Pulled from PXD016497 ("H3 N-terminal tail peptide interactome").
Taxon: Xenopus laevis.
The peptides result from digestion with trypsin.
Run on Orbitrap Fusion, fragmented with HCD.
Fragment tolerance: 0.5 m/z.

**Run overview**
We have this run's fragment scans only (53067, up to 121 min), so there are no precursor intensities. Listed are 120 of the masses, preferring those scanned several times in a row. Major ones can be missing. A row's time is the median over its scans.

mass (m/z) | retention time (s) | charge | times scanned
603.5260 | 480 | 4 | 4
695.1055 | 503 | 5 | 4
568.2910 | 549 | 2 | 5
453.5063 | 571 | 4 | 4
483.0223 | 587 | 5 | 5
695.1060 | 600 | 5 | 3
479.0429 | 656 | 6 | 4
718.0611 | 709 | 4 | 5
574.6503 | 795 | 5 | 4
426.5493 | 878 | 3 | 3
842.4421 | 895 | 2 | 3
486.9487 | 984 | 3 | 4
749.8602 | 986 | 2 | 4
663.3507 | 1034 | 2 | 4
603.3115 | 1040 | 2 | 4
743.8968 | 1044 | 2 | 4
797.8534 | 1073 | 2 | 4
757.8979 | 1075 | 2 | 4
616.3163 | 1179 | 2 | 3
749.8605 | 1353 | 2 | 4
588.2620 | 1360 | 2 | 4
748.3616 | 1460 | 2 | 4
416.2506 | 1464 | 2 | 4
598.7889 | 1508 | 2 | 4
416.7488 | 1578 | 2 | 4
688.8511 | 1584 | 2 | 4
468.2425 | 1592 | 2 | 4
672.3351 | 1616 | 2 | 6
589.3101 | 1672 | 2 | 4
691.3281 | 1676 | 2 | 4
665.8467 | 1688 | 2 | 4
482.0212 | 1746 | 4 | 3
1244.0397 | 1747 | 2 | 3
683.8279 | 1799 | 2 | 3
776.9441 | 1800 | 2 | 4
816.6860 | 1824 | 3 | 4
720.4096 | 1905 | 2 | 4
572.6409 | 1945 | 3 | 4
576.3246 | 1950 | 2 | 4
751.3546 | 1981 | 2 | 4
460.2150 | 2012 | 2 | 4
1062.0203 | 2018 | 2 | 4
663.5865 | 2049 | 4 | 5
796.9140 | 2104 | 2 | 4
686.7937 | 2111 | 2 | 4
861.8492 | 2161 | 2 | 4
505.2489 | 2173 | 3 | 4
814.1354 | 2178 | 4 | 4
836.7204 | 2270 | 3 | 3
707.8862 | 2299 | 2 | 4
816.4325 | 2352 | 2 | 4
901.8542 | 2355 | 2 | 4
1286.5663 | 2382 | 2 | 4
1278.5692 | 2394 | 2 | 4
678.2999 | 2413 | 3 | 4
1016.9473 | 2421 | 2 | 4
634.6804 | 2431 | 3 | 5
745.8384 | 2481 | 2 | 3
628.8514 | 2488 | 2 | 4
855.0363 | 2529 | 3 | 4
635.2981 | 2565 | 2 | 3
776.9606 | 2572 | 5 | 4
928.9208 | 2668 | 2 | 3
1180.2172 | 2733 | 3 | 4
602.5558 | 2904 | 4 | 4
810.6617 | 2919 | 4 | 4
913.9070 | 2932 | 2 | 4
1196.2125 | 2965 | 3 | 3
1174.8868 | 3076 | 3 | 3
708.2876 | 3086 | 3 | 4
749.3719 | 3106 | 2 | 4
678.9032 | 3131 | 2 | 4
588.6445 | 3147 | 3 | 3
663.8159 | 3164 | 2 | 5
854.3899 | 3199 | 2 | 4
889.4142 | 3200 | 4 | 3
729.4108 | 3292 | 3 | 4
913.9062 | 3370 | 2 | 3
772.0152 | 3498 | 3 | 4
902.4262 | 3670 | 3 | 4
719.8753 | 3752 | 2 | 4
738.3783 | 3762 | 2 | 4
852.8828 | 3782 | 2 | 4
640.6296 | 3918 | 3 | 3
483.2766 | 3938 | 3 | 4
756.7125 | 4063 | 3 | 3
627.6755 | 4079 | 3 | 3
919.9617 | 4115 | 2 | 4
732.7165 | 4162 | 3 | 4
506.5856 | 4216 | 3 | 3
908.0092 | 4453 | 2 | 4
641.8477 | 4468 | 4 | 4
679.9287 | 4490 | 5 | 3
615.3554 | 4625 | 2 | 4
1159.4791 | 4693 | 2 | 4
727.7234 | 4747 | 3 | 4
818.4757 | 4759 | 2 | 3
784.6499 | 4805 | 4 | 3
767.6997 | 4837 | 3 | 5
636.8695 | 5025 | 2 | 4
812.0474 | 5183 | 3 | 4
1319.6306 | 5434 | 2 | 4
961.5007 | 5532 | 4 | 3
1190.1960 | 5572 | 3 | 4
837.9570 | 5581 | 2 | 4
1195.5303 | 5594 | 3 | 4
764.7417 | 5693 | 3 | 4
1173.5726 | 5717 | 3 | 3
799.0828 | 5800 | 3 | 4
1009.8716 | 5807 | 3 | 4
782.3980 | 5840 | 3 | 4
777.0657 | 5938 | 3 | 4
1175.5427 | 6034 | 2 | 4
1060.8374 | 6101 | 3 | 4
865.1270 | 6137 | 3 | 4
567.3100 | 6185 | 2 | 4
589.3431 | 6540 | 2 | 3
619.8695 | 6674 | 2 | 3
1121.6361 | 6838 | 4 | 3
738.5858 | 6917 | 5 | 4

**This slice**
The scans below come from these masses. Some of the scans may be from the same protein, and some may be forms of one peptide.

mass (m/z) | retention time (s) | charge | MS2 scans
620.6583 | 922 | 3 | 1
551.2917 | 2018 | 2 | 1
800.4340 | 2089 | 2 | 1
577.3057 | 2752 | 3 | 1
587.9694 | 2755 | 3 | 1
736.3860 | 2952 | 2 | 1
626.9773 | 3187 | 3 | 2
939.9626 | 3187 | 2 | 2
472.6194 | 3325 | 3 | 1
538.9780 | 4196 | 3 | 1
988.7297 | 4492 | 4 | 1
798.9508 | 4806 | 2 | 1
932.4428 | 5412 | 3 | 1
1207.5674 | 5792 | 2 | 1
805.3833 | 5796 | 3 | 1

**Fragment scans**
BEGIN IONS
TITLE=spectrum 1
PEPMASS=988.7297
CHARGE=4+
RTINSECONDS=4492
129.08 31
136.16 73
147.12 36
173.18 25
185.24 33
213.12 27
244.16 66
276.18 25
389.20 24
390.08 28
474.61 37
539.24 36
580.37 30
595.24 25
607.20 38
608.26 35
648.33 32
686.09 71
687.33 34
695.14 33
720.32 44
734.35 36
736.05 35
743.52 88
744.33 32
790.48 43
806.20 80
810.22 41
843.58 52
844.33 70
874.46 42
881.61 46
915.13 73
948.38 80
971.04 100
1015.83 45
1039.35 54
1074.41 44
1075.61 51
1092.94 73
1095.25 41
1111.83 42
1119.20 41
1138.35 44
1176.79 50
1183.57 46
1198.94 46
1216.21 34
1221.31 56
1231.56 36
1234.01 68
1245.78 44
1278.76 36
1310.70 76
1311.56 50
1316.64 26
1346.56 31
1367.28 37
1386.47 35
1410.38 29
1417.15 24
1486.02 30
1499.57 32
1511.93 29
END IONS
Proposed sequence: LALQLHPDRNPDDPNAQDKFQDLGAAYEVLSDEEK (90%)
Source protein: DnaJ homolog subfamily B member 11 (dnajb11.S, Q6DJN8)
Interpreted peaks: 147.12: y1 | 276.18: y2 | 607.20: y5 | 720.32: y6 | 948.38: y8 | 1310.70: y12 | 1234.01: y22++ | 185.24: b2 | 539.24: b5 | 686.09: b12++ | 743.52: b13++ | 881.61: b23+++ | 1183.57: b32+++ | 129.08: y1-H2O | 1092.94: y19++ or y29+++ | 136.16: imm Y | 1311.56: y12 13C

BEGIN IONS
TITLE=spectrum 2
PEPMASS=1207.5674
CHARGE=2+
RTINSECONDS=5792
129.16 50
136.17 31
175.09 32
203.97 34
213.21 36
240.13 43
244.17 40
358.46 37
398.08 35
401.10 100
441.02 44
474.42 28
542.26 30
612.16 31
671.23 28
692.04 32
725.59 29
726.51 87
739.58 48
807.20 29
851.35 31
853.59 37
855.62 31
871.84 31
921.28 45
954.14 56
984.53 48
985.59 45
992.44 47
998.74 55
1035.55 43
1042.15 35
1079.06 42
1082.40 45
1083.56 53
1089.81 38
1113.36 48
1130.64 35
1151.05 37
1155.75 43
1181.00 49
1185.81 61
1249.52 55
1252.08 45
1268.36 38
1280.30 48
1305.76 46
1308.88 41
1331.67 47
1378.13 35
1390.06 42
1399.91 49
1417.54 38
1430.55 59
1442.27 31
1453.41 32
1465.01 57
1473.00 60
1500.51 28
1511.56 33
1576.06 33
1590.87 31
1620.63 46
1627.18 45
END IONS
Proposed sequence: [+42.0106]-ADDGEQQQTTNTVEEPLDLIR (99%)
Source protein: U6 snRNA-associated Sm-like protein LSm3 (lsm3.S, A3KMU6)
Interpreted peaks: 175.09: y1 | 726.51: y6 | 855.62: y7 | 984.53: y8 | 1083.56: y9 | 1399.91: y12 | 1500.51: y13 | 1151.05: y20++ | 401.10: b4 | 1331.67: b12 | 1430.55: b13

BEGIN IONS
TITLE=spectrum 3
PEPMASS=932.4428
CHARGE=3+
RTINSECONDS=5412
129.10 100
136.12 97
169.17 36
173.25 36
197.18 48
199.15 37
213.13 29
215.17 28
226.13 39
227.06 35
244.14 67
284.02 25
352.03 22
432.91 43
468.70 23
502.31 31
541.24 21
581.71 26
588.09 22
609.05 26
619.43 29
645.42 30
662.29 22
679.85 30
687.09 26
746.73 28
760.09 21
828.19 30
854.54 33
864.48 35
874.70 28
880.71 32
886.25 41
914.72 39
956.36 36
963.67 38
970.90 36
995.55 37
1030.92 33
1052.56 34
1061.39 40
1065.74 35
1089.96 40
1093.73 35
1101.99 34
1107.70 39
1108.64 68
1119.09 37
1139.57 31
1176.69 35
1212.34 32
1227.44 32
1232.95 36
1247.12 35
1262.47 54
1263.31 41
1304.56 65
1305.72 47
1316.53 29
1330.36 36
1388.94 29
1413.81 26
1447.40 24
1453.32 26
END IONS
Proposed sequence: unknown

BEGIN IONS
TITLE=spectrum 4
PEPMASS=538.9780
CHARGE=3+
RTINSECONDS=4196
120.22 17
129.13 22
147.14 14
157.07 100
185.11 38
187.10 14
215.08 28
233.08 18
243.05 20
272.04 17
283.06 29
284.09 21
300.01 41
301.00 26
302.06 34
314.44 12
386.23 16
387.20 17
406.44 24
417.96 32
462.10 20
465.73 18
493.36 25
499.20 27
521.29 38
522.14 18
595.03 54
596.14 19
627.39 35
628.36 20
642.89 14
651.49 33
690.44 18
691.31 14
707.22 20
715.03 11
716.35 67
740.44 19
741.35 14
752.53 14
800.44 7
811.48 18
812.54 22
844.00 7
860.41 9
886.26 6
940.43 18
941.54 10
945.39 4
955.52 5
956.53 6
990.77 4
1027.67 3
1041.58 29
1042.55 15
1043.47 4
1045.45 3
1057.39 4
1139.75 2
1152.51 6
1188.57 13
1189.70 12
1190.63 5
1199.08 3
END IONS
Proposed sequence: AIELFTEAIKLNPR (99%)
Source protein: MGC78939 protein (st13.S, Q6DEC8)
Interpreted peaks: 272.04: y2 | 386.23: y3 | 499.20: y4 | 627.39: y5 | 740.44: y6 | 811.48: y7 | 406.44: y7++ | 940.43: y8 | 1041.58: y9 | 521.29: y9++ | 1188.57: y10 | 595.03: y10++ | 651.49: y11++ | 716.35: y12++ | 185.11: b2 | 157.07: a2 or y1-H2O | 314.44: y8+++ or y5++ | 941.54: y8 13C | 1042.55: y9 13C | 1189.70: y10 13C

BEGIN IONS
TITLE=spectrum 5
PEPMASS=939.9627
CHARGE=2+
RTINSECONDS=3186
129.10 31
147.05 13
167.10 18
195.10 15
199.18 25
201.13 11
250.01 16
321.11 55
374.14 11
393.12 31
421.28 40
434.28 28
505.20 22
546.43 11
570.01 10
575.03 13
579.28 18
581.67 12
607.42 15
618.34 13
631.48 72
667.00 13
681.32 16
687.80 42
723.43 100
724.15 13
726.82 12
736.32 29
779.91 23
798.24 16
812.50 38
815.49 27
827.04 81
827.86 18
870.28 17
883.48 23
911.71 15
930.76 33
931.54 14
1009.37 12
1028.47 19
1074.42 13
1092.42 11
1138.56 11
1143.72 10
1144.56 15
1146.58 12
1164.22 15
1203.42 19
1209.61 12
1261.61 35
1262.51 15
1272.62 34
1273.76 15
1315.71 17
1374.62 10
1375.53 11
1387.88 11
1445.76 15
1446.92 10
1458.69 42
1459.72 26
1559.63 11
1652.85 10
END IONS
Proposed sequence: LLGHWEDSAHDLAIACK (99%)
Source protein: MGC78939 protein (st13.S, Q6DEC8)
Interpreted peaks: 147.05: y1 | 250.01: y2 | 321.11: y3 | 434.28: y4 | 618.34: y6 | 1028.47: y10 | 1143.72: y11 | 1272.62: y12 | 1458.69: y13 | 1652.85: y15 | 827.04: y15++ | 883.48: y16++ | 421.28: b4 | 607.42: b5 | 736.32: b6 | 1009.37: b9 | 1146.58: b10 | 1261.61: b11 | 631.48: b11++ | 1374.62: b12 | 687.80: b12++ | 1445.76: b13 | 723.43: b13++ | 779.91: b14++ | 815.49: b15++ | 129.10: y1-H2O | 199.18: a2 | 579.28: a5 | 505.20: y5 or b9++ | 930.76: p-H2O++ | 1262.51: b11 13C | 1273.76: y12 13C | 1375.53: b12 13C | 1446.92: b13 13C | 1459.72: y13 13C

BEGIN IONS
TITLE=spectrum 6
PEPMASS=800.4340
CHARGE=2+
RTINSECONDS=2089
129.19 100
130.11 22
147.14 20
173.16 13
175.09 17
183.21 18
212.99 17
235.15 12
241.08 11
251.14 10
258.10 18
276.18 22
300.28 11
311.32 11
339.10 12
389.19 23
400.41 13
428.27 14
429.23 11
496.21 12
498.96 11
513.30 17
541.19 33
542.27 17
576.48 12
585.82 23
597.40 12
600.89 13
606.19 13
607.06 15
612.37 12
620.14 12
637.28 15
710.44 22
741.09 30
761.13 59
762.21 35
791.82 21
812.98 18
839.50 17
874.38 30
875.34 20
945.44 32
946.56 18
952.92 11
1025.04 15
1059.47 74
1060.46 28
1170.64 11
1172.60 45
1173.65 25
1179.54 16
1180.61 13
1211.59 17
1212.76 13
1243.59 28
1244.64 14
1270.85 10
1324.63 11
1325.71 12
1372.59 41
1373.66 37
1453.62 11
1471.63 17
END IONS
Proposed sequence: KVEAINALGEGELEK (99%)
Source protein: MGC78939 protein (st13.S, Q6DEC8)
Interpreted peaks: 147.14: y1 | 276.18: y2 | 389.19: y3 | 761.13: y7 | 874.38: y8 | 945.44: y9 | 1059.47: y10 | 1172.60: y11 | 1243.59: y12 | 1372.59: y13 | 1471.63: y14 | 428.27: b4 | 541.19: b5 | 839.50: b8 | 1211.59: b12 | 1324.63: b13 | 1453.62: b14 | 129.19: y1-H2O | 258.10: y2-H2O | 339.10: b3-H2O | 637.28: b6-H2O | 513.30: a5 | 762.21: y7 13C | 875.34: y8 13C | 946.56: y9 13C | 1060.46: y10 13C | 1173.65: y11 13C | 1212.76: b12 13C | 1244.64: y12 13C | 1373.66: y13 13C

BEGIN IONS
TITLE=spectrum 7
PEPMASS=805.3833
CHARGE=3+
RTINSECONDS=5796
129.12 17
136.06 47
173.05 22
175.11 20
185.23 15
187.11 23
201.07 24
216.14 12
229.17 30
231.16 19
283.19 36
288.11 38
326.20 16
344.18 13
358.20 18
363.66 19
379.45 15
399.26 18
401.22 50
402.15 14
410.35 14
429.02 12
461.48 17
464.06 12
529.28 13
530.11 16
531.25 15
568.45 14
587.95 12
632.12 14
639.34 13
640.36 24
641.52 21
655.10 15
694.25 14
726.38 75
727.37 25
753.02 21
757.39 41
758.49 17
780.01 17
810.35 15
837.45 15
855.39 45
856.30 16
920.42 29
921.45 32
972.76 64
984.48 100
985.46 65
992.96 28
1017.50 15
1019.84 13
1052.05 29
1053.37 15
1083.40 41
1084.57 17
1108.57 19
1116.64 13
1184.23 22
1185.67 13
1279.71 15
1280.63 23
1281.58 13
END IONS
The same neutral mass as scan 2, in a different charge state and at about the same time. The peaks in common include that scan's y1, y6, y7, y8 and y9.
Proposed sequence: [+42.0106]-ADDGEQQQTTNTVEEPLDLIR (99%)
Source protein: U6 snRNA-associated Sm-like protein LSm3 (lsm3.S, A3KMU6)
Interpreted peaks: 175.11: y1 | 288.11: y2 | 401.22: y3 | 726.38: y6 | 363.66: y6++ | 855.39: y7 | 984.48: y8 | 1083.40: y9 | 229.17: b2 | 344.18: b3 | 530.11: b5 | 837.45: y7-H2O | 1280.63: y11-H2O | 201.07: a2 or y3++ | 402.15: y3 13C | 727.37: y6 13C | 856.30: y7 13C | 985.46: y8 13C | 1084.57: y9 13C | 1281.58: y11-H2O 13C

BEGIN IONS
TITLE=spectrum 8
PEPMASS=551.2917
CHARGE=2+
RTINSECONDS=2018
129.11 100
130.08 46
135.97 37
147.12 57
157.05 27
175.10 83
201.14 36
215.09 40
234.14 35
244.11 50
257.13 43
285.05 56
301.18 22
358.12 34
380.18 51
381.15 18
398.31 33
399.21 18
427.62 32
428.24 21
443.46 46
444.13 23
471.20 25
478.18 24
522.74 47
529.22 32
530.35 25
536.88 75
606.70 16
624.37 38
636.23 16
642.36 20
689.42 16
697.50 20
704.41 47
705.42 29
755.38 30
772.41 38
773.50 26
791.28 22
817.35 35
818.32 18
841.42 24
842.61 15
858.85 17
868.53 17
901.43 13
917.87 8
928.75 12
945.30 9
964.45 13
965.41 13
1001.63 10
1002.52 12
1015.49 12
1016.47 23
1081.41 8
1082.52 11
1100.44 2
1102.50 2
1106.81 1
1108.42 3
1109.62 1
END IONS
Proposed sequence: HFIPEMISK (99%)
Source protein: Eukaryotic translation initiation factor 4 gamma 2 (NAT1, Q5KTT8)
Interpreted peaks: 147.12: y1 | 234.14: y2 | 704.41: y6 | 817.35: y7 | 964.45: y8 | 285.05: b2 | 398.31: b3 | 624.37: b5 | 755.38: b6 | 868.53: b7 | 129.11: y1-H2O | 380.18: b3-H2O | 257.13: a2 | 478.18: y4 or b8++ | 381.15: b3-H2O 13C | 818.32: y7 13C

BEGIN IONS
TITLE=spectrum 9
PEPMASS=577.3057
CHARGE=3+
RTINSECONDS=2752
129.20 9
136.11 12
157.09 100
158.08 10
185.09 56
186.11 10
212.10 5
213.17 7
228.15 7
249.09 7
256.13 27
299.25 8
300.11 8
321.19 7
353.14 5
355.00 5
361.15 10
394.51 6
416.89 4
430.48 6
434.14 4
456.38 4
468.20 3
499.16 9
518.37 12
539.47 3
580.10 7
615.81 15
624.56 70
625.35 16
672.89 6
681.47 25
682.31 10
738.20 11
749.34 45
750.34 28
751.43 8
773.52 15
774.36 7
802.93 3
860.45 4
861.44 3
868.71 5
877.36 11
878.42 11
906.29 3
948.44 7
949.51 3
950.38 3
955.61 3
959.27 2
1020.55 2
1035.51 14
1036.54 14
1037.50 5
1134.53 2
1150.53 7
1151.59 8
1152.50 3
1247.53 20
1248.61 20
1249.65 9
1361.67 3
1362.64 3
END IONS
Proposed sequence: AIAINPDSAQPYKWR (99%)
Source protein: MGC78939 protein (st13.S, Q6DEC8)
Interpreted peaks: 361.15: y2 | 749.34: y5 | 877.36: y6 | 948.44: y7 | 1035.51: y8 | 518.37: y8++ | 1150.53: y9 | 1247.53: y10 | 624.56: y10++ | 1361.67: y11 | 681.47: y11++ | 738.20: y12++ | 773.52: y13++ | 185.09: b2 | 256.13: b3 | 860.45: y6-NH3 | 228.15: a3 | 157.09: a2 or y1-H2O | 136.11: imm Y | 750.34: y5 13C | 949.51: y7 13C | 1362.64: y11 13C

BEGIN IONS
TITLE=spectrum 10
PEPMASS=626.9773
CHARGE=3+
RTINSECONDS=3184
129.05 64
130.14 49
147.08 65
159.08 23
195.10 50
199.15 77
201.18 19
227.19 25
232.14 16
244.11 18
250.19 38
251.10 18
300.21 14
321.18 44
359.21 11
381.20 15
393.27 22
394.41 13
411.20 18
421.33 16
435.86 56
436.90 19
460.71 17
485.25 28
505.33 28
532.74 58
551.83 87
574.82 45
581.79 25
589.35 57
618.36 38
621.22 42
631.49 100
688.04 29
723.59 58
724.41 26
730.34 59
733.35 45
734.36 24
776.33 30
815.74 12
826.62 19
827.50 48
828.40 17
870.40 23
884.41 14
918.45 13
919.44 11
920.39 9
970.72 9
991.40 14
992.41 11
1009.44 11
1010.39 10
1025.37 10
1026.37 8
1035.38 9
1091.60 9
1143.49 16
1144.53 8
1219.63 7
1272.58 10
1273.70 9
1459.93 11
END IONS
Same neutral mass as scan 5, in a different charge state and at about the same time. Shared peaks include that scan's b13++, b15++, y1, y2, y3, y6, y11 and y12.
Proposed sequence: LLGHWEDSAHDLAIACK (99%)
Source protein: MGC78939 protein (st13.S, Q6DEC8)
Interpreted peaks: 147.08: y1 | 250.19: y2 | 321.18: y3 | 505.33: y5 | 618.36: y6 | 733.35: y7 | 870.40: y8 | 435.86: y8++ | 1143.49: y11 | 1272.58: y12 | 532.74: y14+++ | 551.83: y15+++ | 227.19: b2 | 421.33: b4 | 1009.44: b9 | 631.49: b11++ | 688.04: b12++ | 723.59: b13++ | 815.74: b15++ | 129.05: y1-H2O | 232.14: y2-H2O | 460.71: b8-H2O++ | 199.15: a2 | 393.27: a4 | 589.35: b5-H2O or y16+++ | 621.22: p-H2O+++ | 159.08: imm W | 734.36: y7 13C | 1144.53: y11 13C | 1273.70: y12 13C

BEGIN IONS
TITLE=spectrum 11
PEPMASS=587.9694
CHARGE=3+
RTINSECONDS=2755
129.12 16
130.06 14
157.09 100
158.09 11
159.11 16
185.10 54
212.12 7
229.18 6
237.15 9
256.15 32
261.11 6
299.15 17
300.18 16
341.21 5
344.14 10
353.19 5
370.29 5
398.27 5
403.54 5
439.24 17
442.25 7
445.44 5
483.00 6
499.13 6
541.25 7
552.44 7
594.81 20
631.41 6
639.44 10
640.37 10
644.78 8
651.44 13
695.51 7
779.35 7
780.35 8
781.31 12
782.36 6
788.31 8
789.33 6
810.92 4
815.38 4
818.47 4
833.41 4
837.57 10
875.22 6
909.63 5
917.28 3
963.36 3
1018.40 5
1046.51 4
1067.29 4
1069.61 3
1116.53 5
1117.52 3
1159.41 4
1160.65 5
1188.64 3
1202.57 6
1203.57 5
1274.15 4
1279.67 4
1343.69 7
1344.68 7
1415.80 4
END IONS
Relative to scan 9, this peptide measures about 31.99 Da heavier. Recurring here: scan 9's b2 and b3. Shifted by that mass: that scan's y5 to 781.31, y6 to 909.63, y10 to 1279.67.
Proposed sequence: AIAINPDSAQPYKW[+31.9898]R (70%)
Source protein: MGC78939 protein (st13.S, Q6DEC8), if the peptide is right
Interpreted peaks: 261.11: y3++ | 781.31: y5 | 909.63: y6 | 1279.67: y10 | 185.10: b2 | 256.15: b3 | 695.51: b7 | 157.09: a2 or y1-H2O

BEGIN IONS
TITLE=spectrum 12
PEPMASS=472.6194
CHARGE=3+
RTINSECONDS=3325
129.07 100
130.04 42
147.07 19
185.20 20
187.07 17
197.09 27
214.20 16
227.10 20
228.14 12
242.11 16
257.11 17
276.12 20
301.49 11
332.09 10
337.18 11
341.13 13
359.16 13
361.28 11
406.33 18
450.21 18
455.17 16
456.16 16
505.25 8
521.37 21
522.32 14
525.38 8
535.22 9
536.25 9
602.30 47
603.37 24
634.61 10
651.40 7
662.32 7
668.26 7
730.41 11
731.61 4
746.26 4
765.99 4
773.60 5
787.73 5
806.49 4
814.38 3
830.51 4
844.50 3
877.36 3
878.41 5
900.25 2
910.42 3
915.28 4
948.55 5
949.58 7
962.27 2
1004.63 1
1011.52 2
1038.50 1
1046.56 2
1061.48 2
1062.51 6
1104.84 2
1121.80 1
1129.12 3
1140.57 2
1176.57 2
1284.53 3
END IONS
Proposed sequence: QLLLAFKPVMQK (99%)
Source protein: Eukaryotic translation initiation factor 4 gamma 2 (NAT1, Q5KTT8)
Interpreted peaks: 147.07: y1 | 406.33: y3 | 505.25: y4 | 602.30: y5 | 730.41: y6 | 877.36: y7 | 948.55: y8 | 1061.48: y9 | 242.11: b2 | 814.38: b7 | 456.16: b8++ | 129.07: y1-H2O | 257.11: y2-H2O | 337.18: b3-H2O | 450.21: b4-H2O | 521.37: b5-H2O | 214.20: a2 | 603.37: y5 13C | 731.61: y6 13C

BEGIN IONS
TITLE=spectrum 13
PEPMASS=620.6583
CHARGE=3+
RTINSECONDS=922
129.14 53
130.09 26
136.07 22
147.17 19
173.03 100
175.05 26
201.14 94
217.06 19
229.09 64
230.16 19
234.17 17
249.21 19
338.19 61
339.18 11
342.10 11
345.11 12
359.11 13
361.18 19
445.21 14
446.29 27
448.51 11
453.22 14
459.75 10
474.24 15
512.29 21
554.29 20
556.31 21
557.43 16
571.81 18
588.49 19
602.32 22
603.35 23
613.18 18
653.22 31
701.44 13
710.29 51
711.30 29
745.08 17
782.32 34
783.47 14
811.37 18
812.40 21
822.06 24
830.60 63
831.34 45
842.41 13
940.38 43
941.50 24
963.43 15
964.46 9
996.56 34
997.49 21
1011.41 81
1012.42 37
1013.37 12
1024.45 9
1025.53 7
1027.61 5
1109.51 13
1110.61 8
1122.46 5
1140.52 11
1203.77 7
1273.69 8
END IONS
Proposed sequence: TVGNSEYLGKTPGPGVQR (99%)
Source protein: Eukaryotic translation initiation factor 4 gamma 2 (NAT1, Q5KTT8)
Interpreted peaks: 175.05: y1 | 556.31: y5 | 613.18: y6 | 710.29: y7 | 811.37: y8 | 996.56: y10 | 1109.51: y11 | 745.08: y14++ | 830.60: y16++ | 554.29: y16+++ | 201.14: b2 | 653.22: b13++ | 173.03: a2 | 701.44: y13++ or b14++ | 136.07: imm Y | 711.30: y7 13C | 997.49: y10 13C | 1110.61: y11 13C

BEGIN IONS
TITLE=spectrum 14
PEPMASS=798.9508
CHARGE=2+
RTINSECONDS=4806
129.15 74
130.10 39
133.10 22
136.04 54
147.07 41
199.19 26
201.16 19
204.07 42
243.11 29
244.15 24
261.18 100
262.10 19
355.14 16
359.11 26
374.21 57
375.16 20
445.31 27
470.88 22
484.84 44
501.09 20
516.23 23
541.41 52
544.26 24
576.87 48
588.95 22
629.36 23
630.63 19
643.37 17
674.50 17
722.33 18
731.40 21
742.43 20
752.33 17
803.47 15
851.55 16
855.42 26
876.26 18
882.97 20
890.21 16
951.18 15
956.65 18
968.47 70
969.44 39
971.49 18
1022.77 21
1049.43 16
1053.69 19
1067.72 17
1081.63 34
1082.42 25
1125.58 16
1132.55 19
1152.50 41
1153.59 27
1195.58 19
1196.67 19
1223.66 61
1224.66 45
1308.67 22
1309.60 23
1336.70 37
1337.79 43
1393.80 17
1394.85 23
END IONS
Proposed sequence: MRYVAAYLLAALGGK (99%)
Source protein: Large ribosomal subunit protein P2 (rplp2l.S, A4FVF5)
Interpreted peaks: 147.07: y1 | 204.07: y2 | 261.18: y3 | 374.21: y4 | 445.31: y5 | 516.23: y6 | 629.36: y7 | 742.43: y8 | 1309.60: y13 | 855.42: b7 | 968.47: b8 | 484.84: b8++ | 1081.63: b9 | 541.41: b9++ | 1152.50: b10 | 576.87: b10++ | 1223.66: b11 | 1336.70: b12 | 1393.80: b13 | 129.15: y1-H2O | 243.11: y3-H2O | 136.04: imm Y | 375.16: y4 13C | 969.44: b8 13C | 1153.59: b10 13C | 1224.66: b11 13C

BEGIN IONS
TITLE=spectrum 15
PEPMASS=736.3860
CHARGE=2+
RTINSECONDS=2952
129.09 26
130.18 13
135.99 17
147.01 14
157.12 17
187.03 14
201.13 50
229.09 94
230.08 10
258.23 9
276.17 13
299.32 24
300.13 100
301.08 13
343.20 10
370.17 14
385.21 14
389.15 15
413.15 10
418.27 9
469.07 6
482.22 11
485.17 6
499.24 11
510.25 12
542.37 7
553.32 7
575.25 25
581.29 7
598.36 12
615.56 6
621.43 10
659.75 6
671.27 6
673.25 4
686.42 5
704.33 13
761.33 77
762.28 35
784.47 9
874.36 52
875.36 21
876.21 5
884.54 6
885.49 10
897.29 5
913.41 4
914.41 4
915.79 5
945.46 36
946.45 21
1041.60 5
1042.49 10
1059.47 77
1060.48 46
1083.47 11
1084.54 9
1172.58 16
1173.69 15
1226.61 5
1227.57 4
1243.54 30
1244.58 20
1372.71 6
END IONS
Relative to scan 6, this peptide measures about 128.10 Da lighter. The peaks in common include that scan's y3, y7, y8, y9, y10, y11, y12 and y13. Shifted by that mass: that scan's b4 to 300.13 (b3 here), b5 to 413.15 (b4 here), b12 to 1083.47 (b11 here).
Proposed sequence: VEAINALGEGELEK (99%)
Source protein: MGC78939 protein (st13.S, Q6DEC8)
Interpreted peaks: 147.01: y1 | 276.17: y2 | 389.15: y3 | 575.25: y5 | 704.33: y6 | 761.33: y7 | 874.36: y8 | 945.46: y9 | 1059.47: y10 | 1172.58: y11 | 1243.54: y12 | 1372.71: y13 | 229.09: b2 | 300.13: b3 | 413.15: b4 | 598.36: b6 | 897.29: b9 | 1083.47: b11 | 129.09: y1-H2O | 686.42: y6-H2O | 1041.60: y10-H2O | 1042.49: y10-NH3 | 1226.61: y12-NH3 | 510.25: b5-NH3 | 581.29: b6-NH3 | 201.13: a2 | 385.21: a4 | 499.24: a5 | 762.28: y7 13C | 875.36: y8 13C | 946.45: y9 13C | 1060.48: y10 13C | 1084.54: b11 13C | 1173.69: y11 13C | 1227.57: y12-NH3 13C | 1244.58: y12 13C

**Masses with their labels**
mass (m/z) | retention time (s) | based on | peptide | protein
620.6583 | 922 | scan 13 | TVGNSEYLGKTPGPGVQR | NAT1
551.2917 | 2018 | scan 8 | HFIPEMISK | NAT1
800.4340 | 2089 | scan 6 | KVEAINALGEGELEK | st13.S
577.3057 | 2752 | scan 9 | AIAINPDSAQPYKWR | st13.S
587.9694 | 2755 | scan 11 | AIAINPDSAQPYKW[+31.9898]R (uncertain) | st13.S, if the peptide is right
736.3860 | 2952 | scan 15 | VEAINALGEGELEK | st13.S
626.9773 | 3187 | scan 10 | LLGHWEDSAHDLAIACK | st13.S
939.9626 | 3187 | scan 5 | LLGHWEDSAHDLAIACK | st13.S
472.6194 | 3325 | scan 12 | QLLLAFKPVMQK | NAT1
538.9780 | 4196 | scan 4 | AIELFTEAIKLNPR | st13.S
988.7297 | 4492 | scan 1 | LALQLHPDRNPDDPNAQDKFQDLGAAYEVLSDEEK | dnajb11.S
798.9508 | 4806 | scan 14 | MRYVAAYLLAALGGK | rplp2l.S
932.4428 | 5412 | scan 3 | unassigned | -
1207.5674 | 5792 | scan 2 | [+42.0106]-ADDGEQQQTTNTVEEPLDLIR | lsm3.S
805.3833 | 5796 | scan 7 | [+42.0106]-ADDGEQQQTTNTVEEPLDLIR | lsm3.S

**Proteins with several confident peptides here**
- Scans 4, 5, 6, 9, 10 and 15: 5 peptides of MGC78939 protein (st13.S, Q6DEC8). These scans cover residues 116-144, 172-186 and 192-208 of its 379 residues. Scan 11 may belong here too.
- Scans 8, 12 and 13: 3 peptides of Eukaryotic translation initiation factor 4 gamma 2 (NAT1, Q5KTT8). These scans cover residues 31-48, 573-581 and 803-814 of its 903 residues.